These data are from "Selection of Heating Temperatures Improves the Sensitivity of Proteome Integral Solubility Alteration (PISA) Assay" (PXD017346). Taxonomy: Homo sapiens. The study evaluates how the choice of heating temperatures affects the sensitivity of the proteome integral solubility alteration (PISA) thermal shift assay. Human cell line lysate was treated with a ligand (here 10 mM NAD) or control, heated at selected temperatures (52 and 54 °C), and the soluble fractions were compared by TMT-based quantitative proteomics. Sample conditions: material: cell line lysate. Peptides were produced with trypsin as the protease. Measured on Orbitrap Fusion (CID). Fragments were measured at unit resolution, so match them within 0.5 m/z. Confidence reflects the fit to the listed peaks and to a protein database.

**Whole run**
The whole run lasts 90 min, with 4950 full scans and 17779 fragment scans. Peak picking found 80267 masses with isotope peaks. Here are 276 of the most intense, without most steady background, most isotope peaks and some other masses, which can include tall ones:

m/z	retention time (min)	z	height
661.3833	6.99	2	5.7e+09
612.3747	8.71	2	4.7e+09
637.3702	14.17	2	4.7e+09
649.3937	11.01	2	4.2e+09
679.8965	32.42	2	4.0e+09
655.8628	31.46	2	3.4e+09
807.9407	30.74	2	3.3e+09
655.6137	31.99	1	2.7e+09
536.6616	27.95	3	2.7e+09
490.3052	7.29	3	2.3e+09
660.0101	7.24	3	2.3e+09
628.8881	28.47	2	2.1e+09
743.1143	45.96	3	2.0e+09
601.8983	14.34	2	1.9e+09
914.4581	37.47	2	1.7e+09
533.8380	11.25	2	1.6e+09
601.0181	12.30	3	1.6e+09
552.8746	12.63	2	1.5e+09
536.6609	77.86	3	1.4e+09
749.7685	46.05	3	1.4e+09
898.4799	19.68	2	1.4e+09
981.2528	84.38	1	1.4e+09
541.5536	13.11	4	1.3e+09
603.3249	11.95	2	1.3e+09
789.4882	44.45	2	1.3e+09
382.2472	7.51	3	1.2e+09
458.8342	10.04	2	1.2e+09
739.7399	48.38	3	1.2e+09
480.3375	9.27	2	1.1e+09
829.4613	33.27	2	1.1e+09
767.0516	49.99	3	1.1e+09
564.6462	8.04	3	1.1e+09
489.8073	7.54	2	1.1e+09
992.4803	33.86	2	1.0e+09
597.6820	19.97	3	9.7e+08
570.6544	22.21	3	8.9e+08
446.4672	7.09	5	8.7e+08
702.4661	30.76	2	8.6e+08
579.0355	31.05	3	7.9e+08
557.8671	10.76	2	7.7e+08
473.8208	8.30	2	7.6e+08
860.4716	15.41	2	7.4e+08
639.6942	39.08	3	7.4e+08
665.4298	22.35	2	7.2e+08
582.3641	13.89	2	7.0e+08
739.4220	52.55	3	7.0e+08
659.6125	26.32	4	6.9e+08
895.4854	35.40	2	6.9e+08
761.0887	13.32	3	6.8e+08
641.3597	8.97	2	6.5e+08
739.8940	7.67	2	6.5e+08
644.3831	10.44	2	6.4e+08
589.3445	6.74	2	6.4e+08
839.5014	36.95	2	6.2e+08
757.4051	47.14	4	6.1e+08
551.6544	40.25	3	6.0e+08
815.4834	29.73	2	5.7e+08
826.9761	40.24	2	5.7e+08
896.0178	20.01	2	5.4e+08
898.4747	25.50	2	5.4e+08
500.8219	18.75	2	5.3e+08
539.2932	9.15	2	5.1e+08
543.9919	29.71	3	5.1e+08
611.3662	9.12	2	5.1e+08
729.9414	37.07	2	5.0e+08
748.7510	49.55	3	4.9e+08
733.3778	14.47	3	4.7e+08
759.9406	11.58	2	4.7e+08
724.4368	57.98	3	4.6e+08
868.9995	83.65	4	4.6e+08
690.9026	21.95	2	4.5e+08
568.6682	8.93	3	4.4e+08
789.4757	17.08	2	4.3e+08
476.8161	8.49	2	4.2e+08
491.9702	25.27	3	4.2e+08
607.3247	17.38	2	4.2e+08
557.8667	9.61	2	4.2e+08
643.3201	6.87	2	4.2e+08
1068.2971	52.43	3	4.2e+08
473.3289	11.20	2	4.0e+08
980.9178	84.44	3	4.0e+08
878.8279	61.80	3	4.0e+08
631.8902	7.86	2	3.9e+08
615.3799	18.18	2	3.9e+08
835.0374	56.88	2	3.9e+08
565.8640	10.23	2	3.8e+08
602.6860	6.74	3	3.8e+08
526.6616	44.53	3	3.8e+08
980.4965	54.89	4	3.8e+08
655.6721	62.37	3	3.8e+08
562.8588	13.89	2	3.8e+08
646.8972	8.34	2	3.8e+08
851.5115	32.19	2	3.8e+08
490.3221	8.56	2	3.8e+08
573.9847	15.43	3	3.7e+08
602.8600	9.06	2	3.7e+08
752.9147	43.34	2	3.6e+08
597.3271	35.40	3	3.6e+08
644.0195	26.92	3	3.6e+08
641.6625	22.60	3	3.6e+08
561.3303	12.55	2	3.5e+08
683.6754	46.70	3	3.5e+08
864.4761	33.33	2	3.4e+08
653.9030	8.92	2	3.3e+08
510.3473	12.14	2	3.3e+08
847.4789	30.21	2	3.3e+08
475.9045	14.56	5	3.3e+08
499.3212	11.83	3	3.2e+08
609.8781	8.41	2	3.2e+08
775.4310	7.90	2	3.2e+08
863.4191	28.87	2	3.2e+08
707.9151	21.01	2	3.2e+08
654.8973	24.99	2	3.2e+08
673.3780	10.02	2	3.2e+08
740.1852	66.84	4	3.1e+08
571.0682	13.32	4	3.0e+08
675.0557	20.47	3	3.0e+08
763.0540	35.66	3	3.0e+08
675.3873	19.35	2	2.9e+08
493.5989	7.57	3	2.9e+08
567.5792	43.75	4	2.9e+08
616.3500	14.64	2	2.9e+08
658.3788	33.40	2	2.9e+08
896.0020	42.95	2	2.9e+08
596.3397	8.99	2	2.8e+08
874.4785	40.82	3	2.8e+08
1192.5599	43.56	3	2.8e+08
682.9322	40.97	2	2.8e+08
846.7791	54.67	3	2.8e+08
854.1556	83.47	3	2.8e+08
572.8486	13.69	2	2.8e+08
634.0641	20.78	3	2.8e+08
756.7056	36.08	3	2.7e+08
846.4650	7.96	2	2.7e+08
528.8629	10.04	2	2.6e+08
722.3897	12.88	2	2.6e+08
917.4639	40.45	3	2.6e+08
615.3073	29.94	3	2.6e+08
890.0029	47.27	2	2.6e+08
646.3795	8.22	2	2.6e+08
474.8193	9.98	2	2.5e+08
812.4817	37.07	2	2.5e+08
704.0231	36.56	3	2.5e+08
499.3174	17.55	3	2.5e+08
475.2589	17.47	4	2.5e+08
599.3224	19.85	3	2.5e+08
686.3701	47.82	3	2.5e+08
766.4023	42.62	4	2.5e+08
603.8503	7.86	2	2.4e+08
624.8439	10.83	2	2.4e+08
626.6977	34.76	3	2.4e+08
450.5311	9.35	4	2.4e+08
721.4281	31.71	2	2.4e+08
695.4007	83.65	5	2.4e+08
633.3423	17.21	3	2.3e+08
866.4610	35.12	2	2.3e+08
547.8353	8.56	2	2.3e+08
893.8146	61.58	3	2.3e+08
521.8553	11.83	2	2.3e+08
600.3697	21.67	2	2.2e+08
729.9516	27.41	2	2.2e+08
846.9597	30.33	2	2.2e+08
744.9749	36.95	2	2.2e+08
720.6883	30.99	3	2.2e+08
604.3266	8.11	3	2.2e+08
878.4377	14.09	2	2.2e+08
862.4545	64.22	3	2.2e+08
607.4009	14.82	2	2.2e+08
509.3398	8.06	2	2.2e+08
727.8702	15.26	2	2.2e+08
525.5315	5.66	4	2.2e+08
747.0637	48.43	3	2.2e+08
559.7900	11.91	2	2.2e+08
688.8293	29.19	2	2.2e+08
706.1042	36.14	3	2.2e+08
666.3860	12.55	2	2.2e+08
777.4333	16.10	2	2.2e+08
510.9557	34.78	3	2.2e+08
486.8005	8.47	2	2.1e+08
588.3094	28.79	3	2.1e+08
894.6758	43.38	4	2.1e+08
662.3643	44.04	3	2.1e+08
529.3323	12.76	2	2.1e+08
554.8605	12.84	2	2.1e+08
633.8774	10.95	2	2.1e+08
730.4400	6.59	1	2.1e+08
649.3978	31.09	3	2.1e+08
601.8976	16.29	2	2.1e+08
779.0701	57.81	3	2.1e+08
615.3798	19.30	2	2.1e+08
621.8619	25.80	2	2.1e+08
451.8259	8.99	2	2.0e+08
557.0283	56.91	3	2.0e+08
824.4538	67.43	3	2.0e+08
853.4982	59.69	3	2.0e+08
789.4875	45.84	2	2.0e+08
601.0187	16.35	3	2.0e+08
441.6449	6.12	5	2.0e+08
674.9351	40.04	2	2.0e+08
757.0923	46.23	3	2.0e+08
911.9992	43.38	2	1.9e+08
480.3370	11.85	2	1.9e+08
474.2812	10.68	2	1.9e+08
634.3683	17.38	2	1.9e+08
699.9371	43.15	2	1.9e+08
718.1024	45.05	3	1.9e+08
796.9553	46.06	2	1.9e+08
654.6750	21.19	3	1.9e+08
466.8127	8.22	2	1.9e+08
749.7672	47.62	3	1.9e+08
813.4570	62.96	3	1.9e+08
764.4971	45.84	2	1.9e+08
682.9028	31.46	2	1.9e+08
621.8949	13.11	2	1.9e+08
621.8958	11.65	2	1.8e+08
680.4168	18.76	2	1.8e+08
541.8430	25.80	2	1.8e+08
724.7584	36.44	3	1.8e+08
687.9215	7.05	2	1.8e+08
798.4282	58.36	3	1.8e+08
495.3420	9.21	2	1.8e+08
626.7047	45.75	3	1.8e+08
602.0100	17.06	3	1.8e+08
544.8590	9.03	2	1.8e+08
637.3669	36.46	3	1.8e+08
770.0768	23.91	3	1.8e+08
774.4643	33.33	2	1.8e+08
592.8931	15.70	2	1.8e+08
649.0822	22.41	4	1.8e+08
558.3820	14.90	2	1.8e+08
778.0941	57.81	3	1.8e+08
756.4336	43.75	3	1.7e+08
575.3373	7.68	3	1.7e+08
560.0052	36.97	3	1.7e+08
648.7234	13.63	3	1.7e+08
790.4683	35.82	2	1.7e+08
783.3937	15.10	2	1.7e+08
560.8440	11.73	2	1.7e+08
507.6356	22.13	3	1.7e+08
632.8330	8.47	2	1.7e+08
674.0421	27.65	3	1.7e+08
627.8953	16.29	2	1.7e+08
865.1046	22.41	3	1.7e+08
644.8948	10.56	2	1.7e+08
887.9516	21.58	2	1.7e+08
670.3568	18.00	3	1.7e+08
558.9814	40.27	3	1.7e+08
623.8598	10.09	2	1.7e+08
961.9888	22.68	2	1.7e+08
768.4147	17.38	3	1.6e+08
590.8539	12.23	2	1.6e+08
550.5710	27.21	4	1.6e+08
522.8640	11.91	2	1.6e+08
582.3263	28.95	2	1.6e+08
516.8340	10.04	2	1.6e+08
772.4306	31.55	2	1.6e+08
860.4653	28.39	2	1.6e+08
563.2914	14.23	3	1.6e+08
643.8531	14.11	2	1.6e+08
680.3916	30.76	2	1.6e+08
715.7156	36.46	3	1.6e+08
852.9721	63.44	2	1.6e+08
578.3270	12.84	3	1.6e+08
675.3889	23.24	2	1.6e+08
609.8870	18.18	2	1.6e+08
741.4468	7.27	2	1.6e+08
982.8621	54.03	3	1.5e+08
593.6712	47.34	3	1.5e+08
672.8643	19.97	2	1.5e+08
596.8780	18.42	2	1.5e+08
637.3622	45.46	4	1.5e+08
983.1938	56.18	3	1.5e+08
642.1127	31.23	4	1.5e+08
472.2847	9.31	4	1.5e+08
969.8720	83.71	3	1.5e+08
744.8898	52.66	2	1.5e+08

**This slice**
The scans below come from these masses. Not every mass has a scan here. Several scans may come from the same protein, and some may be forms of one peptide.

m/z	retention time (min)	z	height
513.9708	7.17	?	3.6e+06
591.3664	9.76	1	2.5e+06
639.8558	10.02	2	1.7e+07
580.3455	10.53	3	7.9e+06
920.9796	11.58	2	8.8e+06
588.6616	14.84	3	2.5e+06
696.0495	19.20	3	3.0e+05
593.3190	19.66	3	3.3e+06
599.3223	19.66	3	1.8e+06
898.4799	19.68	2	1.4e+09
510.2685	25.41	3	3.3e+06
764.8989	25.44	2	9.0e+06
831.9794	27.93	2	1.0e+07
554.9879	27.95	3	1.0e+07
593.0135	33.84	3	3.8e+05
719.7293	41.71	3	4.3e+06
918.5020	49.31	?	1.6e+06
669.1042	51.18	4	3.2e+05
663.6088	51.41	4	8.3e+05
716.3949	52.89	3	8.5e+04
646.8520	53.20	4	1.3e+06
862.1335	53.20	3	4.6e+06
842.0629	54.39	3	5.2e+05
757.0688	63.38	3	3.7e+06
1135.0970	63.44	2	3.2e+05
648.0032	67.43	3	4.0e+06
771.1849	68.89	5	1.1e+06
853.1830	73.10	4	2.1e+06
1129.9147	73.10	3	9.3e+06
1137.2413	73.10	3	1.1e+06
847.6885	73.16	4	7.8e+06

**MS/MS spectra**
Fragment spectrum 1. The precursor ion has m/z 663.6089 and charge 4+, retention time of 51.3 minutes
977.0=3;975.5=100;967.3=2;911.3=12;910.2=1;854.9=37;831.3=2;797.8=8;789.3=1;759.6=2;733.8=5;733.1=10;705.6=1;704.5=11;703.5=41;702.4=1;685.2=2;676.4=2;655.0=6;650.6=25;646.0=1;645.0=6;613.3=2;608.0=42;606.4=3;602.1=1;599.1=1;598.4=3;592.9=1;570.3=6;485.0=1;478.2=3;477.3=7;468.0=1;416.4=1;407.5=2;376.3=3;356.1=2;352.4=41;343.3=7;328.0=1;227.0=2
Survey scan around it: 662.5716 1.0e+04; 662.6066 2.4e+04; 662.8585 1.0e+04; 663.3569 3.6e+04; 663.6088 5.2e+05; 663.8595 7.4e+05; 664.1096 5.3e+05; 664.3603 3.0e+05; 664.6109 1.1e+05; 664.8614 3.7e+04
Putative IDs: {"[TMT6plex]-NLPEDAIHTMIENLQPETK[TMT6plex]": "90%"}
Protein: Collagen alpha-1(XII) chain (COL12A1, Q99715)
Ion assignments: y1 376.3, y2 477.3, y3 606.4, y4 703.5, y4++ 352.4, b10++ 676.4, b11++ 733.1, b12++ 797.8, b14++ 911.3, b15++ 975.5, y2 iso1 478.2, y4 iso1 704.5

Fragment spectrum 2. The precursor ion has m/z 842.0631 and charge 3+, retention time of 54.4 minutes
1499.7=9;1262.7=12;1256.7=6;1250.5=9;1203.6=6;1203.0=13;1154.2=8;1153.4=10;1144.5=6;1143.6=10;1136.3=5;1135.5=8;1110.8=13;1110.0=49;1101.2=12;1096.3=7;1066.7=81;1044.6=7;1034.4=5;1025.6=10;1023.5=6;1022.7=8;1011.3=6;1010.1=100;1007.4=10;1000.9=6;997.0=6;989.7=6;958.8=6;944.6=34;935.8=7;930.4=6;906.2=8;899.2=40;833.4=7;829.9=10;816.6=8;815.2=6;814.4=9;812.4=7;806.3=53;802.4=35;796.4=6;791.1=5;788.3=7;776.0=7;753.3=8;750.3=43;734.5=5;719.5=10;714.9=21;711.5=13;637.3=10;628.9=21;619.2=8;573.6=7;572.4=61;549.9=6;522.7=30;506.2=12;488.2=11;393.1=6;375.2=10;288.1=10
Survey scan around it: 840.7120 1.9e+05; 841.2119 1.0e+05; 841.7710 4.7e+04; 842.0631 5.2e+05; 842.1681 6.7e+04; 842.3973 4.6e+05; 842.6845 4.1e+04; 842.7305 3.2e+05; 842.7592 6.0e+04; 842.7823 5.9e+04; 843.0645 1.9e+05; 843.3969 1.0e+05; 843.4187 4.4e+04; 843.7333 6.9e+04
Putative IDs: {"[TMT6plex]-AEGSDVANAVLDGADC[Carbamidomethyl]IMLSGET": "99%"}
Protein: Pyruvate kinase PKM (PKM, P14618)
Ion assignments: y4 393.1, y5 506.2, y6 637.3, y7 750.3, y9 1025.6, y10 1096.3, y11 1153.4, b6 788.3, b9 1044.6, b9++ 522.7, b10 1143.6, b10++ 572.4, b11 1256.7, b11++ 628.9, b13++ 714.9, b14 1499.7, b17++ 944.6, b18++ 1010.1, b19++ 1066.7, b20++ 1110.0, b22++ 1203.0, y3-H2O 288.1, y4-H2O 375.2, y5-H2O 488.2, y6-H2O 619.2, y9-H2O 1007.4, y11-H2O 1135.5, y12-H2O 1250.5, b18-H2O++ 1000.9, b20-H2O++ 1101.2, y11-H2O iso1 1136.3, b10 iso1 1144.5, y11 iso1 1154.2

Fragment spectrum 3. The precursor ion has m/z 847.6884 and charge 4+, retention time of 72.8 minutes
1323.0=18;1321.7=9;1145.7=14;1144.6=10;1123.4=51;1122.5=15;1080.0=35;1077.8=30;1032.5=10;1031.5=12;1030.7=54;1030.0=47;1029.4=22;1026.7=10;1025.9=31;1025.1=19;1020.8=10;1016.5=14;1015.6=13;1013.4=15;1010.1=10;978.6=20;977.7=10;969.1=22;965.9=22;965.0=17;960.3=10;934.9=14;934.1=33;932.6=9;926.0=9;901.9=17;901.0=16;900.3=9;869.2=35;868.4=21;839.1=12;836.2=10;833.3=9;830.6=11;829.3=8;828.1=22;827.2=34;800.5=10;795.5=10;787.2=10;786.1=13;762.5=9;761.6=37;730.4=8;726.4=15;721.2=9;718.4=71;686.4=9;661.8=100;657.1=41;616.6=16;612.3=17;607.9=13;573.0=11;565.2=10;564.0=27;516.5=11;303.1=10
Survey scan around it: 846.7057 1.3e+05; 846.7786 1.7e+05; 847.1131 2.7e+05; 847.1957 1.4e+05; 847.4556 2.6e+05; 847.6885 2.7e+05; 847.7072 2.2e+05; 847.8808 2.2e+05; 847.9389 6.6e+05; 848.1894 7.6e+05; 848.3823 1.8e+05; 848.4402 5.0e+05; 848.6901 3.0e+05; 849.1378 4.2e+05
Putative IDs: {"[TMT6plex]-LDLDNSGSLSVEEFMSLPELQQNPLVQR": "99%"}
Protein: Calcineurin subunit B type 1 (PPP3R1, P63098)
Ion assignments: y2 303.1, y5 612.3, y6 726.4, y11 1321.7, y13++ 761.6, y14++ 827.2, y15++ 901.0, y16++ 965.0, y17++ 1029.4, y19++ 1122.5, b4 686.4, b5 800.5, b9 1144.6, b14++ 868.4, b15++ 934.1, b16++ 977.7, b17-H2O++ 1025.1

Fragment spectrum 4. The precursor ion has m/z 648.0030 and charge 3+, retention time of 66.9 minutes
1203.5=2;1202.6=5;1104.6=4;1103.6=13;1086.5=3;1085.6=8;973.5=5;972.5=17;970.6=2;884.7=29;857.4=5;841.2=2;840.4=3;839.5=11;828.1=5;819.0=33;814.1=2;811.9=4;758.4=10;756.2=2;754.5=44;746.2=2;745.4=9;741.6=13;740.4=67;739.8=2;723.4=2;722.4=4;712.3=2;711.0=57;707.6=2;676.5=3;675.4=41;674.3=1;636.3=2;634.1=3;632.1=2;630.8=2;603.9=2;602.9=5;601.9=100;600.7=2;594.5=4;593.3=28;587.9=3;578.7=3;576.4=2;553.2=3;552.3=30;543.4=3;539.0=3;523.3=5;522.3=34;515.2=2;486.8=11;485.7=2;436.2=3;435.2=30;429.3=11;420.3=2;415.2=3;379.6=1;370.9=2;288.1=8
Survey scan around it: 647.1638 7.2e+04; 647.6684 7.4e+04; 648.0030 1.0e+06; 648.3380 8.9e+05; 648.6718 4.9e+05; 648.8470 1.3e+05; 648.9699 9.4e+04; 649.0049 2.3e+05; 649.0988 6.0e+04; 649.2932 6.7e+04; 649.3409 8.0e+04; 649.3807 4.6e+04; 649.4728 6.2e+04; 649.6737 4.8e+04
Putative IDs: {"[TMT6plex]-GVEQDVDMVFASFIR": "99%"}
Protein: Pyruvate kinase PKM (PKM, P14618)
Ion assignments: y2 288.1, y3 435.2, y4 522.3, y5 593.3, y6 740.4, y7 839.5, y7++ 420.3, y8 970.6, y8++ 485.7, b5 758.4, b6 857.4, b6++ 429.3, b7 972.5, b7++ 486.8, b8 1103.6, b8++ 552.3, b9 1202.6, b9++ 601.9, b10++ 675.4, b11++ 711.0, b12++ 754.5, b13++ 828.1, b14++ 884.7, y5-NH3 576.4, y6-H2O 722.4, b12-H2O++ 745.4, b13-H2O++ 819.0, y3 iso1 436.2, y4 iso1 523.3, y5 iso1 594.5, y6 iso1 741.6, b7 iso1 973.5, b8 iso1 1104.6, b9 iso1 1203.5

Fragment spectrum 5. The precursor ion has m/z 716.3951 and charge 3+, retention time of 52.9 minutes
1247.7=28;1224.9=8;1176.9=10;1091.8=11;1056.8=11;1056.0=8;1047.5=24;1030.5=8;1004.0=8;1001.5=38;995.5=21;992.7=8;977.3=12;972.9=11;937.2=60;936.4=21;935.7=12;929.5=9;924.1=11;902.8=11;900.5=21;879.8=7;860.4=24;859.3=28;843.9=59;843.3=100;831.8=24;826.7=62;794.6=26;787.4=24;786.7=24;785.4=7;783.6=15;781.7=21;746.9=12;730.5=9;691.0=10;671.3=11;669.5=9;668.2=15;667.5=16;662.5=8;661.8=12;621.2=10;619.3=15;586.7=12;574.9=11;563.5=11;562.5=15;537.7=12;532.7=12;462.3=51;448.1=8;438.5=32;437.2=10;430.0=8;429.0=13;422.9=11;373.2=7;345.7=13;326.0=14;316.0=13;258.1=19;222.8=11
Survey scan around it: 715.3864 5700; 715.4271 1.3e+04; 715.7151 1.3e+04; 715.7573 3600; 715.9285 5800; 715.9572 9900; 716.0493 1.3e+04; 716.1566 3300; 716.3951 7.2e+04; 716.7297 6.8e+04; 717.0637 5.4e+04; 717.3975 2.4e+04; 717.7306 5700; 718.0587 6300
Putative IDs: {"[TMT6plex]-QLLQNPPAGVDPIIWEQ": "90%"}
Protein: Nucleoporin p54 (NUP54, Q7Z3B4)
Ion assignments: y3 462.3, y6 785.4, y7 900.5, y11 1224.9, b5 826.7, b8 1091.8, b9++ 574.9, b10 1247.7, b12++ 730.5, b13++ 787.4, b14++ 843.3, b16++ 1001.5, y2-H2O 258.1, y5-NH3 671.3

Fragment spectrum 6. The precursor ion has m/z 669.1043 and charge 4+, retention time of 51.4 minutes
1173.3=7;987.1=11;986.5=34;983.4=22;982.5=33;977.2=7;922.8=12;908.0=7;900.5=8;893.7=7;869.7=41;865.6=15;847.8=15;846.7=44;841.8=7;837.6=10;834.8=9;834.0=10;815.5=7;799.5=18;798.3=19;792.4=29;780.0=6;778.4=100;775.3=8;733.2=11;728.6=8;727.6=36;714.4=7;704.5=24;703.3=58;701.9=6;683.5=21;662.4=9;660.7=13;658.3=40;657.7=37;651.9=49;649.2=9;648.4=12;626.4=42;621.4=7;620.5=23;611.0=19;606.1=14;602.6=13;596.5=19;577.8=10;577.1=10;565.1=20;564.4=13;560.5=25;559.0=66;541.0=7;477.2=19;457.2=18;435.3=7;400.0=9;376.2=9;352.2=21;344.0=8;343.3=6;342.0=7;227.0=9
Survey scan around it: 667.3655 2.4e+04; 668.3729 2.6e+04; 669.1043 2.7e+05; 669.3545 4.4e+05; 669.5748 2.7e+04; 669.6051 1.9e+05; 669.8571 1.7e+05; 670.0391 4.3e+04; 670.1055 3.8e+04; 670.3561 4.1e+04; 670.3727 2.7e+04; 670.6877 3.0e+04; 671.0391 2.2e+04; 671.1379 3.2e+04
Relative to scan 1, the neutral mass is about 21.98 Da heavier. Recurring here: scan 1's b11++, y1, y2, y3, y4 and y4++. Moved by the same mass, divided by the ion's charge: scan 1's b15++ to 986.5.
Putative IDs: {"[TMT6plex]-NLPEDAIHTMIENLQPETK[TMT6plex], carrying a sodium ion in place of a proton (+21.982 Da) at an undetermined site": "90%"}
Protein: Collagen alpha-1(XII) chain (COL12A1, Q99715)
Ion assignments: y1 376.2, y2 477.2, y3 606.1, y4 703.3, y4++ 352.2, y9++ 662.4, y10++ 727.6, y11++ 778.4, y12++ 846.7, y14+++ 626.4, b1 344.0, b2 457.2, b4 683.5, b5 798.3, b6++ 435.3, b7 982.5, b8++ 560.5, b9++ 611.0, b11++ 733.2, b13++ 865.6, b15++ 986.5, y12-H2O++ 837.6, y15-H2O++ 987.1, b12-H2O++ 799.5, b15-H2O++ 977.2, y4 iso1 704.5, b7 iso1 983.4

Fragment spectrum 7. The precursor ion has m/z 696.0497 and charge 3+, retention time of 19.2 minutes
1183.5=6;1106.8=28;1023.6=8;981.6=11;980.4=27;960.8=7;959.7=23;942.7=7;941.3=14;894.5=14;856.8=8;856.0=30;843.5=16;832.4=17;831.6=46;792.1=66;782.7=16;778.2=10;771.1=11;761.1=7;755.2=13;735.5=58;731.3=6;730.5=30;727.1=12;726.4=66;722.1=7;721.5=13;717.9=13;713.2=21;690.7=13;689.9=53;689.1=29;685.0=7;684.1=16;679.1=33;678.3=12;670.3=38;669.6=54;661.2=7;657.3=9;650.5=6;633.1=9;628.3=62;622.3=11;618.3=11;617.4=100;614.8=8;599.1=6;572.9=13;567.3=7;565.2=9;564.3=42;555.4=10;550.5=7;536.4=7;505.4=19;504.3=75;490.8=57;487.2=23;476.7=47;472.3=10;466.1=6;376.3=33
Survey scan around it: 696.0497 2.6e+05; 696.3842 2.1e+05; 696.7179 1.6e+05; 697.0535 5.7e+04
Putative IDs: {"[TMT6plex]-DNTEPGHFQTLLQK[TMT6plex]": "99%"}
Protein: TBC1 domain family member 2B (TBC1D2B, Q9UPU7)
Ion assignments: y1 376.3, y2 504.3, y3 617.4, y4 730.5, y5 831.6, y6 959.7, y7 1106.8, y8++ 622.3, b6 843.5, b7 980.4, b7++ 490.8, b8++ 564.3, b9++ 628.3, b10++ 679.1, b11++ 735.5, b12++ 792.1, b13++ 856.0, b8-H2O++ 555.4, b11-H2O++ 726.4, a4 661.2, y2 iso1 505.4, y3 iso1 618.3, y4 iso1 731.3, y5 iso1 832.4, y6 iso1 960.8, b7 iso1 981.6

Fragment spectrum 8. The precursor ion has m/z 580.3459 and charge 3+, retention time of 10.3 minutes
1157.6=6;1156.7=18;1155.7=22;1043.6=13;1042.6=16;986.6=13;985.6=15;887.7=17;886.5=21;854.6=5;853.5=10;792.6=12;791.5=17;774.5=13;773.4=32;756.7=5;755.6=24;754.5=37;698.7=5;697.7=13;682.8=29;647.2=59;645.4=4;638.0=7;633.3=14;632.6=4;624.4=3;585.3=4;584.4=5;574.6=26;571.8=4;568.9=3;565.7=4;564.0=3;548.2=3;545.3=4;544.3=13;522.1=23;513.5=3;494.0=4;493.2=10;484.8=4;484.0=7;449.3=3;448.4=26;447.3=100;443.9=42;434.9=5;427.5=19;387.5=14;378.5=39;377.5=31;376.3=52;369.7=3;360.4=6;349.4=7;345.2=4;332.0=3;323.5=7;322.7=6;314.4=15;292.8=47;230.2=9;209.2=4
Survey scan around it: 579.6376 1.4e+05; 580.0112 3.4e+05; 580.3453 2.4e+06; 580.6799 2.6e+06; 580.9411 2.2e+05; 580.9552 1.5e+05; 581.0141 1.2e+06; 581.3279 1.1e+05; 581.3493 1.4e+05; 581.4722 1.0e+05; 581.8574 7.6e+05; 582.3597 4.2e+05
Putative IDs: {"[TMT6plex]-DAQTQLVGLHAK[TMT6plex]": "99%"}
Protein: Sperm-associated antigen 5 (SPAG5, Q96R06)
Ion assignments: y1 376.3, y2 447.3, y3 584.4, y3++ 292.8, y5 754.5, y6 853.5, y6++ 427.5, y7++ 484.0, y11++ 697.7, b1 345.2, b3 544.3, b4 645.4, b5 773.4, b6 886.5, b6++ 443.9, b7 985.6, b7++ 493.2, b8 1042.6, b8++ 522.1, b9 1155.7, b10++ 647.2, b11++ 682.8, b6-H2O++ 434.9, b10-H2O++ 638.0, p-H2O+++ 574.6, y2 iso1 448.4, b3 iso1 545.3, b5 iso1 774.5, y6 iso1 854.6, b8 iso1 1043.6, b9 iso1 1156.7

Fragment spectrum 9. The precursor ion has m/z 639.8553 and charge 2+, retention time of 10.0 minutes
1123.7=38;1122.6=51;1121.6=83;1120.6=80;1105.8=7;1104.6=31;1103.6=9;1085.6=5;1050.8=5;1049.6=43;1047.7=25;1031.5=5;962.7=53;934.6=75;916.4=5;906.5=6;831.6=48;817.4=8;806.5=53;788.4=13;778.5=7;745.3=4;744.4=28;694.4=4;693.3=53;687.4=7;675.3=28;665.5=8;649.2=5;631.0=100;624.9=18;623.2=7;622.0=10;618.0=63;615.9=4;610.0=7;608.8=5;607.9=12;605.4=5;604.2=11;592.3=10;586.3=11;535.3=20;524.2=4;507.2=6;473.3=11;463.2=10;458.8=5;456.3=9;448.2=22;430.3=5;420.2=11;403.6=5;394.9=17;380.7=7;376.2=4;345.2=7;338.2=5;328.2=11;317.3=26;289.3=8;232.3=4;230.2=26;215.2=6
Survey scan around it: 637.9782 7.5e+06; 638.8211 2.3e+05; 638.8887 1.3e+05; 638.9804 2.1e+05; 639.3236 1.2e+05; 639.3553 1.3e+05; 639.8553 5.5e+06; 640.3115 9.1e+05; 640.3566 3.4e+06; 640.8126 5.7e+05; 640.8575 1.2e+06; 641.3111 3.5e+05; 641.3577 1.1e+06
Putative IDs: {"[TMT6plex]-SMSGTIQLGR": "99%"}
Protein: Vesicle transport protein SEC20 (BNIP1, Q12981)
Ion assignments: y2 232.3, y3 345.2, y4 473.3, y5 586.3, y6 687.4, y7 744.4, y8 831.6, y9 962.7, b1 317.3, b2 448.2, b3 535.3, b4 592.3, b5 693.3, b6 806.5, b7 934.6, b8 1047.7, b9 1104.6, y2-NH3 215.2, y3-NH3 328.2, y4-NH3 456.3, b2-H2O 430.3, b5-H2O 675.3, b6-H2O 788.4, b7-H2O 916.4, a1 289.3, a2 420.2, a3 507.2, a5 665.5, a6 778.5, a7 906.5, p-H2O++ 631.0, b5 iso1 694.4, y7 iso1 745.3, b9 iso1 1105.8

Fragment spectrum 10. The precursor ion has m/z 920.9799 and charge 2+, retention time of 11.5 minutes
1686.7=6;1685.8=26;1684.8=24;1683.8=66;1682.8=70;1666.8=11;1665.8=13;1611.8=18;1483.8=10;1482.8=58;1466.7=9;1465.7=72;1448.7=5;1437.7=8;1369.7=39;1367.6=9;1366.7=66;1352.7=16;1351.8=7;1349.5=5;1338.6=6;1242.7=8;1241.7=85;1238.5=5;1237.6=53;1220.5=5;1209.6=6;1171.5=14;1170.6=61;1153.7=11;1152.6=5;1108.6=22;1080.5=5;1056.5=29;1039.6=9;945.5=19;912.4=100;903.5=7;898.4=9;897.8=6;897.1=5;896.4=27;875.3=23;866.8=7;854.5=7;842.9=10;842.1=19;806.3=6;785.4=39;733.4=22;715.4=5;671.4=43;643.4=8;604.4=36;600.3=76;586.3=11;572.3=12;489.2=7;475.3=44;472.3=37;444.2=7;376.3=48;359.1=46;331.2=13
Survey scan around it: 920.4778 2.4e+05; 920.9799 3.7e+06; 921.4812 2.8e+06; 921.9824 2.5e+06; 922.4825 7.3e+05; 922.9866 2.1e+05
Putative IDs: {"[TMT6plex]-ELQANC[Carbamidomethyl]YEEVK[TMT6plex]": "99%"}
Protein: Cofilin-1 (CFL1, P23528)
Ion assignments: y1 376.3, y2 475.3, y3 604.4, y4 733.4, y5 896.4, y6 1056.5, y7 1170.6, y8 1241.7, y9 1369.7, y10 1482.8, b1 359.1, b2 472.3, b3 600.3, b4 671.4, b5 785.4, b6 945.5, b7 1108.6, b8 1237.6, b9 1366.7, b10 1465.7, y4-H2O 715.4, y7-H2O 1152.6, y9-H2O 1351.8, y9-NH3 1352.7, b8-NH3 1220.5, b9-NH3 1349.5, b10-NH3 1448.7, a1 331.2, a2 444.2, a3 572.3, a4 643.4, a7 1080.5, a8 1209.6, a9 1338.6, a10 1437.7, y7 iso1 1171.5, b8 iso1 1238.5, y8 iso1 1242.7, b9 iso1 1367.6, b10 iso1 1466.7, y10 iso1 1483.8

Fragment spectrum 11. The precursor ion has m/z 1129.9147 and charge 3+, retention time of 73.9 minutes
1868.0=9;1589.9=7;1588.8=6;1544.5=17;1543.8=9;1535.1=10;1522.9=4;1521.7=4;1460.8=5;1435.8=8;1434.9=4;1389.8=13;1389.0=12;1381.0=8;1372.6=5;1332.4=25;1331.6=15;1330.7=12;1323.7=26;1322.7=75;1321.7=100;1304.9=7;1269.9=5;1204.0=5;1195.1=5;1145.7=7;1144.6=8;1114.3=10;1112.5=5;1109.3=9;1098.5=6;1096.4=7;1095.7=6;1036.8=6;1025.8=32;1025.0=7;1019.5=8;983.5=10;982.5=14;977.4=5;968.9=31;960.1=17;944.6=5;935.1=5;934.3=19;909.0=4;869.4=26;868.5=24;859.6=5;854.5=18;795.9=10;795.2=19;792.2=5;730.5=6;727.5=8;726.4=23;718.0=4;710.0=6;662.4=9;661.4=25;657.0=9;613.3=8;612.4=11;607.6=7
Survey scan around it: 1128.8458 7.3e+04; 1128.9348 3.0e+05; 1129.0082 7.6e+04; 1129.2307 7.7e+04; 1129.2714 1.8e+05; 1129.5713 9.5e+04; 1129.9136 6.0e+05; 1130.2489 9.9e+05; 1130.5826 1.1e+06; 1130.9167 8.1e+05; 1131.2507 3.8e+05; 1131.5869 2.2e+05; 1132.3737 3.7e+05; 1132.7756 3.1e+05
The same neutral mass as scan 3, in a different charge state. Recurring here: that scan's b9, b14++, b15++, b16++, y5, y6 and y11.
Putative IDs: {"[TMT6plex]-LDLDNSGSLSVEEFMSLPELQQNPLVQR": "99%"}
Protein: Calcineurin subunit B type 1 (PPP3R1, P63098)
Ion assignments: y5 612.4, y6 726.4, y7 854.5, y8 982.5, y9 1095.7, y11 1321.7, y11++ 661.4, y12 1434.9, y12++ 718.0, y13 1521.7, b7 944.6, b9 1144.6, b11 1330.7, b13 1588.8, b14++ 868.5, b15++ 934.3, b16++ 977.4, b22++ 1331.6, b23++ 1389.0, b6-H2O 869.4, b16-H2O++ 968.9, b17-H2O++ 1025.0, y6 iso1 727.5, y8 iso1 983.5, b9 iso1 1145.7, y11 iso1 1322.7, y13 iso1 1522.9, b13 iso1 1589.9

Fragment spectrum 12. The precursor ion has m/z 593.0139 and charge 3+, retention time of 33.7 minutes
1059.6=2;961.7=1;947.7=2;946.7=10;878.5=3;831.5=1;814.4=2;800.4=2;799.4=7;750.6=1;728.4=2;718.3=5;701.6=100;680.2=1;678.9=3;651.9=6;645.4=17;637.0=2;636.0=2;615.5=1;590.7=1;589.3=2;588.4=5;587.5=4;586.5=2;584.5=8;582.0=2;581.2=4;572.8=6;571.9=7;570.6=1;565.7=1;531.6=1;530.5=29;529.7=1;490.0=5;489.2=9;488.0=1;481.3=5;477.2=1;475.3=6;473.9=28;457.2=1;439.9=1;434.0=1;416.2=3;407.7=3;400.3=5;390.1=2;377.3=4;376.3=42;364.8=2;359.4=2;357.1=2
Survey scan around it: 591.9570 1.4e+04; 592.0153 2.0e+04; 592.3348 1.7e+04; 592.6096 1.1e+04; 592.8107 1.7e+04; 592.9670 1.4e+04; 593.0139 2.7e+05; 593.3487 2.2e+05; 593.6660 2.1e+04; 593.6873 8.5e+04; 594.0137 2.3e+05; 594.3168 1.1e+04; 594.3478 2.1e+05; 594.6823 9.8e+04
Putative IDs: {"[TMT6plex]-EQQLAFLENVK[TMT6plex]": "99%"}
Protein: Exophilin-5 (EXPH5, Q8NEV8)
Ion assignments: y1 376.3, y2 475.3, y4 718.3, y5 831.5, y5++ 416.2, b5 799.4, b5++ 400.3, b6 946.7, b6++ 473.9, b7 1059.6, b7++ 530.5, b9++ 651.9, b10++ 701.6, y1 iso1 377.3, b5 iso1 800.4, b6 iso1 947.7

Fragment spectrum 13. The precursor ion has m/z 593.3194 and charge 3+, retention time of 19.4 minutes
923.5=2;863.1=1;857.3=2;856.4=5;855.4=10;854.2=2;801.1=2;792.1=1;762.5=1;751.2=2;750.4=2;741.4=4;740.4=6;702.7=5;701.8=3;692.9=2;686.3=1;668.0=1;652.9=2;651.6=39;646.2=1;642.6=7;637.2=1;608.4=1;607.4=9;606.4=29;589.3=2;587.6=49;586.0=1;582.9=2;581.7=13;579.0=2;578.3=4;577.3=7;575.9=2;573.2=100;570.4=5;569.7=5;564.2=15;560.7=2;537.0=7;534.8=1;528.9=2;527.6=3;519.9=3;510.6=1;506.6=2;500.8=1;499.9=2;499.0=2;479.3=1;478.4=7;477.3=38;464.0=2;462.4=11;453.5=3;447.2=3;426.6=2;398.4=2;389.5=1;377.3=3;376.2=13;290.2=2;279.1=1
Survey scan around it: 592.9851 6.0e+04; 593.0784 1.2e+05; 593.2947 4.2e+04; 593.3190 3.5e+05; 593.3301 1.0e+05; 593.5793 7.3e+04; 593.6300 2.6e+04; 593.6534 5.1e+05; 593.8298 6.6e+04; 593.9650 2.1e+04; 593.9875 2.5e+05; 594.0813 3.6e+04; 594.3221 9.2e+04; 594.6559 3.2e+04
Putative IDs: {"[TMT6plex]-YALYDAT[Dehydrated]YETK[TMT6plex]": "80%", "[TMT6plex]-YALYDATYE[Dehydrated]TK[TMT6plex]": "5%"}
The fragments leave the site open.
Protein: Cofilin-1 (CFL1, P23528) (or a close relative)
Ion assignments (first sequence): y1 376.2, y2 477.3, y3 606.4, y6++ 462.4, y7++ 519.9, b3 577.3, b4 740.4, b5 855.4, b9++ 651.6, b10++ 701.8, p-H2O+++ 587.6, y1 iso1 377.3, y2 iso1 478.4, y3 iso1 607.4, b4 iso1 741.4, b5 iso1 856.4

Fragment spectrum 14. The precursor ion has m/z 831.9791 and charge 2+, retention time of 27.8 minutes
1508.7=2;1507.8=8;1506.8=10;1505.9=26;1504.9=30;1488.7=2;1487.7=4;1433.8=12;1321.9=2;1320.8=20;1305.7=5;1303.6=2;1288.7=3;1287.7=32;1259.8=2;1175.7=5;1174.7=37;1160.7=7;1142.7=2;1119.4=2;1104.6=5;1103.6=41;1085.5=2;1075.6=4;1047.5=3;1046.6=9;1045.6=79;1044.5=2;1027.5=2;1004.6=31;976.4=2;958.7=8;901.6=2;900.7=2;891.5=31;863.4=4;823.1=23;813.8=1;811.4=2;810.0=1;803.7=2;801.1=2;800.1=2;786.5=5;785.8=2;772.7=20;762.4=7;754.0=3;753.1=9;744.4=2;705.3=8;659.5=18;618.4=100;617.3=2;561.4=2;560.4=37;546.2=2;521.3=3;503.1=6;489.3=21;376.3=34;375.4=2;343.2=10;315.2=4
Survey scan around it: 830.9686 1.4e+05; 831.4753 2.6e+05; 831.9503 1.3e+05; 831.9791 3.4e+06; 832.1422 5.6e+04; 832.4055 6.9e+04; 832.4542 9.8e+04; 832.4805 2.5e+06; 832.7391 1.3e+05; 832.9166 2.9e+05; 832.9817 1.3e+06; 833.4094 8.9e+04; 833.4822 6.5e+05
Putative IDs: {"[TMT6plex]-LC[Carbamidomethyl]DSGELVAIK[TMT6plex]": "99%"}
Protein: Glycogen synthase kinase-3 beta (GSK3B, P49841)
Ion assignments: y1 376.3, y2 489.3, y3 560.4, y4 659.5, y5 772.7, y6 901.6, y7 958.7, y8 1045.6, y9 1160.7, y10 1320.8, b1 343.2, b3 618.4, b4 705.3, b5 762.4, b6 891.5, b7 1004.6, b8 1103.6, b9 1174.7, b10 1287.7, y9-H2O 1142.7, b5-H2O 744.4, a1 315.2, a6 863.4, a8 1075.6, p-H2O++ 823.1, y3 iso1 561.4, y8 iso1 1046.6, b8 iso1 1104.6, b9 iso1 1175.7, b10 iso1 1288.7, y10 iso1 1321.9

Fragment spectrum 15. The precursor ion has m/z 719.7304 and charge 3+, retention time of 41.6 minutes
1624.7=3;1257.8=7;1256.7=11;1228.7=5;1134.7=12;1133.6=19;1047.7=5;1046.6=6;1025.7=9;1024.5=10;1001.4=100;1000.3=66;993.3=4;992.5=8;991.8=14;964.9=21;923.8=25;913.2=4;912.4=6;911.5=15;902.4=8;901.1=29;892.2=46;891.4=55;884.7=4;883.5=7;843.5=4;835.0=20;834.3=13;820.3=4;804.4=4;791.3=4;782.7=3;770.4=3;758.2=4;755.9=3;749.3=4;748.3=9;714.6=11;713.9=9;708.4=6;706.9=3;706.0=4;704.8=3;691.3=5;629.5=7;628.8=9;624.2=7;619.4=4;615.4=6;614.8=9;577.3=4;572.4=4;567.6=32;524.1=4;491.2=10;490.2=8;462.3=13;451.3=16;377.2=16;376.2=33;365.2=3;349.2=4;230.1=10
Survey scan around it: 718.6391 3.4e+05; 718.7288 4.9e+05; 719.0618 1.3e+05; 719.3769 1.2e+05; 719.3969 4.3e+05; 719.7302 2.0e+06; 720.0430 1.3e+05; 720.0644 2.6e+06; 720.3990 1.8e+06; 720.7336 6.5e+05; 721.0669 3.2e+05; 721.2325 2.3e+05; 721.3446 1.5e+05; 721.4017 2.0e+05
Putative IDs: no peptide assigned

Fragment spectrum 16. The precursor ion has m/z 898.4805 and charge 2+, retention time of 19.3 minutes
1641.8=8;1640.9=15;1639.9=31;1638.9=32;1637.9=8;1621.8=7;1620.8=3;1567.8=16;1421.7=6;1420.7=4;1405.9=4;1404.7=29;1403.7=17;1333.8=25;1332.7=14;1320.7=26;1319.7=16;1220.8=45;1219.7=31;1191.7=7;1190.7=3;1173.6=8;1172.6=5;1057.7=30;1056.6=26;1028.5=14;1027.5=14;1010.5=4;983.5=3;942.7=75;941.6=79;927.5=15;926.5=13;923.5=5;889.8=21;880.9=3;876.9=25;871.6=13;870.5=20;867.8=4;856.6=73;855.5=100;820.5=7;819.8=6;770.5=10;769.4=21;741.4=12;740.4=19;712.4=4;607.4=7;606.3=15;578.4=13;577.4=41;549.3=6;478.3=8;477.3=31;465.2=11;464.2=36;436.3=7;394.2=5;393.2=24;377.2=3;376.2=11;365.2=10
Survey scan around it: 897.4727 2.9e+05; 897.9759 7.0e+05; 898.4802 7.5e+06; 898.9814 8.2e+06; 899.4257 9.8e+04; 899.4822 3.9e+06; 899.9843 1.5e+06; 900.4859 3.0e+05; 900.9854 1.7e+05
Putative IDs: {"[TMT6plex]-YALYDATYETK[TMT6plex]": "99%"}
Protein: Cofilin-1 (CFL1, P23528) (or a close relative)
Ion assignments: y1 376.2, y2 477.3, y3 606.3, y4 769.4, y5 870.5, y6 941.6, y7 1056.6, y8 1219.7, y9 1332.7, y10 1403.7, b1 393.2, b2 464.2, b3 577.4, b4 740.4, b5 855.5, b6 926.5, b7 1027.5, b8 1190.7, b9 1319.7, b10 1420.7, y6-H2O 923.5, b8-H2O 1172.6, a1 365.2, a2 436.3, a3 549.3, a4 712.4, y1 iso1 377.2, b1 iso1 394.2, b2 iso1 465.2, y2 iso1 478.3, b3 iso1 578.4, y3 iso1 607.4, y4 iso1 770.5, y5 iso1 871.6

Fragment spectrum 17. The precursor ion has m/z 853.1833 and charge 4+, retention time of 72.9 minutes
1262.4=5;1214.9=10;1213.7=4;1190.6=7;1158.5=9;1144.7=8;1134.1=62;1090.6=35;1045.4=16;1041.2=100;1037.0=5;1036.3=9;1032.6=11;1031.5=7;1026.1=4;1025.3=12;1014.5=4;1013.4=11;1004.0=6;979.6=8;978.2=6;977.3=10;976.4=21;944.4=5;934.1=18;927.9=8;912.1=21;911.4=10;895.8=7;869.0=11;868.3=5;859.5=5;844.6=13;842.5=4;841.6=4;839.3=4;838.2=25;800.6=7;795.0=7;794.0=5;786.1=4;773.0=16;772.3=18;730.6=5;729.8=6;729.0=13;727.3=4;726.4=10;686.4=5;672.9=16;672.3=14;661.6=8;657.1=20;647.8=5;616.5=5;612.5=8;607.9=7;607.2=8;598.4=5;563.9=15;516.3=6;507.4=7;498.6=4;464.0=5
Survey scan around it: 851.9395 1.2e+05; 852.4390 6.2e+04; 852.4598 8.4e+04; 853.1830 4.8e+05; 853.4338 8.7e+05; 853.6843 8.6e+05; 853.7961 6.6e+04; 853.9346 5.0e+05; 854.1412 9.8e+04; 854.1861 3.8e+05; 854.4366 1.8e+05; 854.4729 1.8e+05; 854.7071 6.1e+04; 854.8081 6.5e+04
Relative to scan 3, this peptide measures about 21.98 Da heavier. Shared peaks include that scan's b4, b5, b9, b15++, y5 and y6. Shifted by that mass, divided by the ion's charge: scan 3's y14++ to 838.2, y16++ to 976.4.
Putative IDs: {"[TMT6plex]-LDLDNSGSLSVEEFMSLPELQQNPLVQR, carrying a sodium ion in place of a proton (+21.982 Da) at an undetermined site": "90%"}
Protein: Calcineurin subunit B type 1 (PPP3R1, P63098)
Ion assignments: y5 612.5, y6 726.4, y11++ 672.3, y12++ 729.0, y14++ 838.2, y15++ 911.4, y16++ 976.4, b4 686.4, b5 800.6, b7 944.4, b8 1031.5, b9 1144.7, b15++ 934.1, b19++ 1158.5, b20++ 1214.9, b8-H2O 1013.4, b10-H2O 1213.7, b17-H2O++ 1025.3, y13++ or a5 772.3, y6 iso1 727.3

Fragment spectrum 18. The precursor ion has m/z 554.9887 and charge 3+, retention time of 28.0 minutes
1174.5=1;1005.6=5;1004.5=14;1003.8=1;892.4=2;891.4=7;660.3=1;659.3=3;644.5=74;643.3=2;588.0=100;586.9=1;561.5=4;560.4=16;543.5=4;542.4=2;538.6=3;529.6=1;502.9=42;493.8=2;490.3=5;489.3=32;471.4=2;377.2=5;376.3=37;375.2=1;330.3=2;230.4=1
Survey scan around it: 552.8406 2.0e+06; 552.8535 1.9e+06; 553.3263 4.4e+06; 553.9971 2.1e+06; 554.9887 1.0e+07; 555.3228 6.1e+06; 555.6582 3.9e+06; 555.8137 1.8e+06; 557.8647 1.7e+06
The same neutral mass as scan 14, at another charge and at about the same time. Recurring here: scan 14's b6, b7, b9, y1, y2, y3 and y4.
Putative IDs: {"[TMT6plex]-LC[Carbamidomethyl]DSGELVAIK[TMT6plex]": "99%"}
Protein: Glycogen synthase kinase-3 beta (GSK3B, P49841)
Ion assignments: y1 376.3, y2 489.3, y3 560.4, y4 659.3, y4++ 330.3, b6 891.4, b7 1004.5, b7++ 502.9, b9 1174.5, b9++ 588.0, b10++ 644.5, y3-H2O 542.4, y1 iso1 377.2, y2 iso1 490.3, y3 iso1 561.5, y4 iso1 660.3, b6 iso1 892.4, b7 iso1 1005.6

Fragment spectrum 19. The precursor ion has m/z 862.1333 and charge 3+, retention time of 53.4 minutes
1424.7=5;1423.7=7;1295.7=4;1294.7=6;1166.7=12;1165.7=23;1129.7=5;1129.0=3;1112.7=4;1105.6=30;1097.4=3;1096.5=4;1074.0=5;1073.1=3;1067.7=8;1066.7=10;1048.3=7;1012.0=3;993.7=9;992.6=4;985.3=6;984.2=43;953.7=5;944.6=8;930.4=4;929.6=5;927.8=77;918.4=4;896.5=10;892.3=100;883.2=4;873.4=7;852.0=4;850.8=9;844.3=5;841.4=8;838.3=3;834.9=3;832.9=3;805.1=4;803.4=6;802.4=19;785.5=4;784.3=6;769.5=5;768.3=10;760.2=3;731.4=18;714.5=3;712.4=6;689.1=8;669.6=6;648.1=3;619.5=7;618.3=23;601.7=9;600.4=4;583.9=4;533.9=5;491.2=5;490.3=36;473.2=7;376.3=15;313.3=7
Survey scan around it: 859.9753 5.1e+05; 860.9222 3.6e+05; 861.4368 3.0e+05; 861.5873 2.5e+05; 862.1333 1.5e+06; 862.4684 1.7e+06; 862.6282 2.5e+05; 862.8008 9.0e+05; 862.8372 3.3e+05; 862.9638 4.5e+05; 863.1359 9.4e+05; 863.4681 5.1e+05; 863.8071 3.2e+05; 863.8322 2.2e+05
Putative IDs: {"[TMT6plex]-YYLVQGLVEEC[Carbamidomethyl]QAALQNK[TMT6plex]": "99%"}
Protein: BTB/POZ domain-containing adapter for CUL3-mediated RhoA degradation protein 3 (KCTD10, Q9H3F6)
Ion assignments: y1 376.3, y2 490.3, y3 618.3, y4 731.4, y5 802.4, y6 873.4, b4 768.3, b5 896.5, b7 1066.7, b8 1165.7, b9 1294.7, b10 1423.7, b10++ 712.4, b13++ 892.3, b14++ 927.8, b15++ 984.2, y2-NH3 473.2, y3-H2O 600.4, y4-NH3 714.5, b14-H2O++ 918.4, y2 iso1 491.2, y3 iso1 619.5, b4 iso1 769.5, y5 iso1 803.4, b7 iso1 1067.7, b8 iso1 1166.7, b9 iso1 1295.7, b10 iso1 1424.7

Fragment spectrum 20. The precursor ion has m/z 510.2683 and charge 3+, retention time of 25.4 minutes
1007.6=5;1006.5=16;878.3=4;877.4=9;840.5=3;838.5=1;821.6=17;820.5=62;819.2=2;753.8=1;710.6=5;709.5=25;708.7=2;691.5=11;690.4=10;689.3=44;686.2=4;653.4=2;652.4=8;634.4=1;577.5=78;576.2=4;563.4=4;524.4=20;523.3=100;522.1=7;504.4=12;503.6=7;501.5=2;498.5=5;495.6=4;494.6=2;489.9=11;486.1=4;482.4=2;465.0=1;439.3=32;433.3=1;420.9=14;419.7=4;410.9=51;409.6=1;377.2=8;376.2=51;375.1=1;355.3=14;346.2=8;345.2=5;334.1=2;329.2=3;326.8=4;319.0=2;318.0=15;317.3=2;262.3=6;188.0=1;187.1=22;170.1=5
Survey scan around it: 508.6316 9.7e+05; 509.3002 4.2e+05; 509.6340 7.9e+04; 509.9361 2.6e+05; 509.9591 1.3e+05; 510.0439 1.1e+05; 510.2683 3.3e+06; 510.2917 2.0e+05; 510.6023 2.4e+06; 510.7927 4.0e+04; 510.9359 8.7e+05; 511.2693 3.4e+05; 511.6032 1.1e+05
Putative IDs: {"[TMT6plex]-ADC[Carbamidomethyl]LMGEFK[TMT6plex]": "99%"}
Protein: Myoferlin (MYOF, Q9NZM1)
Ion assignments: y1 376.2, y2 523.3, y2++ 262.3, y3 652.4, y3++ 326.8, y4 709.5, y4++ 355.3, y5 840.5, y5++ 420.9, b3 576.2, b4 689.3, b4++ 345.2, b5 820.5, b5++ 410.9, b6 877.4, b6++ 439.3, b7 1006.5, b8++ 577.5, y4-H2O++ 346.2, y1 iso1 377.2, y2 iso1 524.4, y3 iso1 653.4, b4 iso1 690.4, y4 iso1 710.6, b5 iso1 821.6, b6 iso1 878.3, b7 iso1 1007.6

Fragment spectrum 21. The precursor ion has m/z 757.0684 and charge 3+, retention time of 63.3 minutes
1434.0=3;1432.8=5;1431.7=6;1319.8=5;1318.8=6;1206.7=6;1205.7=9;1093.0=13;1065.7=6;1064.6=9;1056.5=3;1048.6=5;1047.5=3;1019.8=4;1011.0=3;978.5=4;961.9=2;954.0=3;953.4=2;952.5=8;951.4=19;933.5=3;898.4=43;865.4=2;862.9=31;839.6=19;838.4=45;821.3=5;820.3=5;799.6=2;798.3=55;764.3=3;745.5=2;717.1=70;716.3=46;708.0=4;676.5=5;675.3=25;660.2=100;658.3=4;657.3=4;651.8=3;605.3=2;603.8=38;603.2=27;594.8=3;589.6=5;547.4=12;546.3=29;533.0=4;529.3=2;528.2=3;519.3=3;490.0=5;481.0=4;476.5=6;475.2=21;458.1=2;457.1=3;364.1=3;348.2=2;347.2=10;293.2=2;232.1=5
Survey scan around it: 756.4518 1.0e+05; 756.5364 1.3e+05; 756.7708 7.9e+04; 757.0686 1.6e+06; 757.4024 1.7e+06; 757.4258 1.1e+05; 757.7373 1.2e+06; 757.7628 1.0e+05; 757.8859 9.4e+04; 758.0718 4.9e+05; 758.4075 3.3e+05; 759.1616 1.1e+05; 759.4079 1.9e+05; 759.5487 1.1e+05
Putative IDs: {"[TMT6plex]-IYEETLNILLYEAQDGR": "99%"}
Protein: BTB/POZ domain-containing adapter for CUL3-mediated RhoA degradation protein 3 (KCTD10, Q9H3F6)
Ion assignments: y2 232.1, y3 347.2, y4 475.2, y5 546.3, y6 675.3, y7 838.4, y8 951.4, y9 1064.6, y9++ 533.0, y10++ 589.6, b4 764.3, b5 865.4, b6 978.5, b8 1205.7, b8++ 603.8, b9 1318.8, b9++ 660.2, b10 1431.7, b10++ 716.3, b11++ 798.3, b12++ 862.9, b13++ 898.4, b15++ 1019.8, y5-H2O 528.2, y6-H2O 657.3, y6-NH3 658.3, y7-H2O 820.3, y8-H2O 933.5, y9-NH3 1047.5, y5 iso1 547.4, y6 iso1 676.5, y7 iso1 839.6, y8 iso1 952.5, y9 iso1 1065.7, b8 iso1 1206.7, b9 iso1 1319.8, b10 iso1 1432.8

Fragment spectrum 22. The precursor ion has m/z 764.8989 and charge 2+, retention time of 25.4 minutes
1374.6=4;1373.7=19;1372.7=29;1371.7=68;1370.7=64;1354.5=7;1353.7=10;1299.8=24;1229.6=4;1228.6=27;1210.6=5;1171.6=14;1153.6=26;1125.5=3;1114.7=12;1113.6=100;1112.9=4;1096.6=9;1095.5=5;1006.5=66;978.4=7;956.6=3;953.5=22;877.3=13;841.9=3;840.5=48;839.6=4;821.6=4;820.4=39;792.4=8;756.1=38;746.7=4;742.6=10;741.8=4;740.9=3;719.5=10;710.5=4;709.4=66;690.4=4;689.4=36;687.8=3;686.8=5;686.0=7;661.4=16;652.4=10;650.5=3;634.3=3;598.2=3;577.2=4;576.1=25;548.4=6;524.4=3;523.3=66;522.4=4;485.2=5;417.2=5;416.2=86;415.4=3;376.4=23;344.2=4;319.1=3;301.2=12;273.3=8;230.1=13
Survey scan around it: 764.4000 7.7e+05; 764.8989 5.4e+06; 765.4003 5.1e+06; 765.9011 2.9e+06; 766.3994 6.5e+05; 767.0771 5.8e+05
Same neutral mass as scan 20, at another charge and at about the same time. Recurring here: that scan's b5, b6, b7, y1, y2, y3, y4 and y5.
Putative IDs: {"[TMT6plex]-ADC[Carbamidomethyl]LMGEFK[TMT6plex]": "99%"}
Protein: Myoferlin (MYOF, Q9NZM1)
Ion assignments: y1 376.4, y2 523.3, y3 652.4, y4 709.4, y5 840.5, y6 953.5, y7 1113.6, y8 1228.6, b1 301.2, b2 416.2, b3 576.1, b4 689.4, b5 820.4, b6 877.3, b7 1006.5, b8 1153.6, y3-H2O 634.3, y7-H2O 1095.5, y7-NH3 1096.6, y8-H2O 1210.6, a1 273.3, a4 661.4, a5 792.4, a7 978.4, a8 1125.5, p-H2O++ 756.1, b2 iso1 417.2, y2 iso1 524.4, b3 iso1 577.2, b4 iso1 690.4, y4 iso1 710.5, b5 iso1 821.6, y7 iso1 1114.7, y8 iso1 1229.6

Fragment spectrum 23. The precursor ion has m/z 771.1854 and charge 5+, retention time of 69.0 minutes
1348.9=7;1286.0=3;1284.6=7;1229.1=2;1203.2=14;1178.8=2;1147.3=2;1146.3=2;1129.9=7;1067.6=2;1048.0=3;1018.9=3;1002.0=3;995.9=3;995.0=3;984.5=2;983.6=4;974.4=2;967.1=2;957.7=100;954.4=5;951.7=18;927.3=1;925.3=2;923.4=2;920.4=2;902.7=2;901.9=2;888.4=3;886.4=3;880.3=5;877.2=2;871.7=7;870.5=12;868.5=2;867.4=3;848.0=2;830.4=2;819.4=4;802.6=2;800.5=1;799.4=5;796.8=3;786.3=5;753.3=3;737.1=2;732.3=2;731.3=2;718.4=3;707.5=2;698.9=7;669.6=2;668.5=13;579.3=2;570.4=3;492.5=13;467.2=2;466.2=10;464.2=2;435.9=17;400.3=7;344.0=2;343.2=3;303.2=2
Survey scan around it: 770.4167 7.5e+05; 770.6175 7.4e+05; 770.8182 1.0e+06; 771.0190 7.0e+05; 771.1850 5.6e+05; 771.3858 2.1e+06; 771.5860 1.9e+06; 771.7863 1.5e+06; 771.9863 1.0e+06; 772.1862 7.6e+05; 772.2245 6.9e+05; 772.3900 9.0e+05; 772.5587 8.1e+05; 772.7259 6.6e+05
Putative IDs: {"[TMT6plex]-DLPLMALPPC[Carbamidomethyl]HALC[Carbamidomethyl]QFYVVNSELSC[Carbamidomethyl]QLYQR": "99%"}
Protein: Thymidylate synthase (TYMS, P04818)
Ion assignments: y2 303.2, y3 466.2, y4 579.3, y6 867.4, y7 954.4, y8 1067.6, b4 668.5, b5 799.4, b6 870.5, b6++ 435.9, b7 983.6, b7++ 492.5, b18++ 1178.8, y3 iso1 467.2, b4 iso1 669.6, b5 iso1 800.5, y6 iso1 868.5, b6 iso1 871.7, b7 iso1 984.5

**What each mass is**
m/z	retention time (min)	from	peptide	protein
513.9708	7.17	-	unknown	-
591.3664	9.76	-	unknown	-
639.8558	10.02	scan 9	[TMT6plex]-SMSGTIQLGR	BNIP1
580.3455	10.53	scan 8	[TMT6plex]-DAQTQLVGLHAK[TMT6plex]	SPAG5
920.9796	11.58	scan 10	[TMT6plex]-ELQANC[Carbamidomethyl]YEEVK[TMT6plex]	CFL1
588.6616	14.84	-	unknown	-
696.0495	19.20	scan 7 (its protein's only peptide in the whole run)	[TMT6plex]-DNTEPGHFQTLLQK[TMT6plex]	TBC1D2B (rests on one peptide)
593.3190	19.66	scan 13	[TMT6plex]-YALYDAT[Dehydrated]YETK[TMT6plex] (site uncertain)	CFL1 (or a close relative)
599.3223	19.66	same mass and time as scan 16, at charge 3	[TMT6plex]-YALYDATYETK[TMT6plex]	CFL1 (or a close relative)
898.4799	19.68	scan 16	[TMT6plex]-YALYDATYETK[TMT6plex]	CFL1 (or a close relative)
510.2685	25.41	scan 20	[TMT6plex]-ADC[Carbamidomethyl]LMGEFK[TMT6plex]	MYOF
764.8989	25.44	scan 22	[TMT6plex]-ADC[Carbamidomethyl]LMGEFK[TMT6plex]	MYOF
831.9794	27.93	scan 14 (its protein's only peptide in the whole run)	[TMT6plex]-LC[Carbamidomethyl]DSGELVAIK[TMT6plex]	GSK3B (rests on one peptide)
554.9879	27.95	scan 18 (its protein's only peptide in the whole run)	[TMT6plex]-LC[Carbamidomethyl]DSGELVAIK[TMT6plex]	GSK3B (rests on one peptide)
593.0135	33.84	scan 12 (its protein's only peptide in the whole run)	[TMT6plex]-EQQLAFLENVK[TMT6plex]	EXPH5 (rests on one peptide)
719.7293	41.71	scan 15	unknown	-
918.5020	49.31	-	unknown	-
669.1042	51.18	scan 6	[TMT6plex]-NLPEDAIHTMIENLQPETK[TMT6plex] with a sodium ion in place of a proton (+21.982 Da) (unlocalised)	COL12A1
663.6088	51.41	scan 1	[TMT6plex]-NLPEDAIHTMIENLQPETK[TMT6plex]	COL12A1
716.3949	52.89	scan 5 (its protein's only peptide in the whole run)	[TMT6plex]-QLLQNPPAGVDPIIWEQ	NUP54 (rests on one peptide)
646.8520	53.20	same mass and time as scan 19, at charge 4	[TMT6plex]-YYLVQGLVEEC[Carbamidomethyl]QAALQNK[TMT6plex]	KCTD10
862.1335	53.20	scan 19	[TMT6plex]-YYLVQGLVEEC[Carbamidomethyl]QAALQNK[TMT6plex]	KCTD10
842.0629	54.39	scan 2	[TMT6plex]-AEGSDVANAVLDGADC[Carbamidomethyl]IMLSGET	PKM
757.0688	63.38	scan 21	[TMT6plex]-IYEETLNILLYEAQDGR	KCTD10
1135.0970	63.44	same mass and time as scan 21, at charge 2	[TMT6plex]-IYEETLNILLYEAQDGR	KCTD10
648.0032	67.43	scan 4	[TMT6plex]-GVEQDVDMVFASFIR	PKM
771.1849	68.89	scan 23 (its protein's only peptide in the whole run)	[TMT6plex]-DLPLMALPPC[Carbamidomethyl]HALC[Carbamidomethyl]QFYVVNSELSC[Carbamidomethyl]QLYQR	TYMS (rests on one peptide)
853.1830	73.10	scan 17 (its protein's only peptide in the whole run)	[TMT6plex]-LDLDNSGSLSVEEFMSLPELQQNPLVQR with a sodium ion in place of a proton (+21.982 Da) (unlocalised)	PPP3R1 (rests on one peptide)
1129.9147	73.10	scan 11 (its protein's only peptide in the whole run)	[TMT6plex]-LDLDNSGSLSVEEFMSLPELQQNPLVQR	PPP3R1 (rests on one peptide)
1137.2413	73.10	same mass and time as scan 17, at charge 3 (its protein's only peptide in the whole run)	[TMT6plex]-LDLDNSGSLSVEEFMSLPELQQNPLVQR and a sodium ion in place of a proton (+21.982 Da), position not fixed by the fragments	PPP3R1 (rests on one peptide)
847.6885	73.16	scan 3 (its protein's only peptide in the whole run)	[TMT6plex]-LDLDNSGSLSVEEFMSLPELQQNPLVQR	PPP3R1 (rests on one peptide)

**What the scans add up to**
- Scans 2 and 4: 2 peptides of Pyruvate kinase PKM (PKM, P14618). These scans cover residues 232-246 and 343-365 of its 531 residues.
- Scans 10, 13 and 16: 2 peptides of Cofilin-1 (CFL1, P23528). These scans cover residues 82-92 and 134-144 of its 166 residues. 1 of the peptides could also come from a close relative.
- Scans 19 and 21: 2 peptides of BTB/POZ domain-containing adapter for CUL3-mediated RhoA degradation protein 3 (KCTD10, Q9H3F6). These scans cover residues 114-131 and 249-265 of its 313 residues.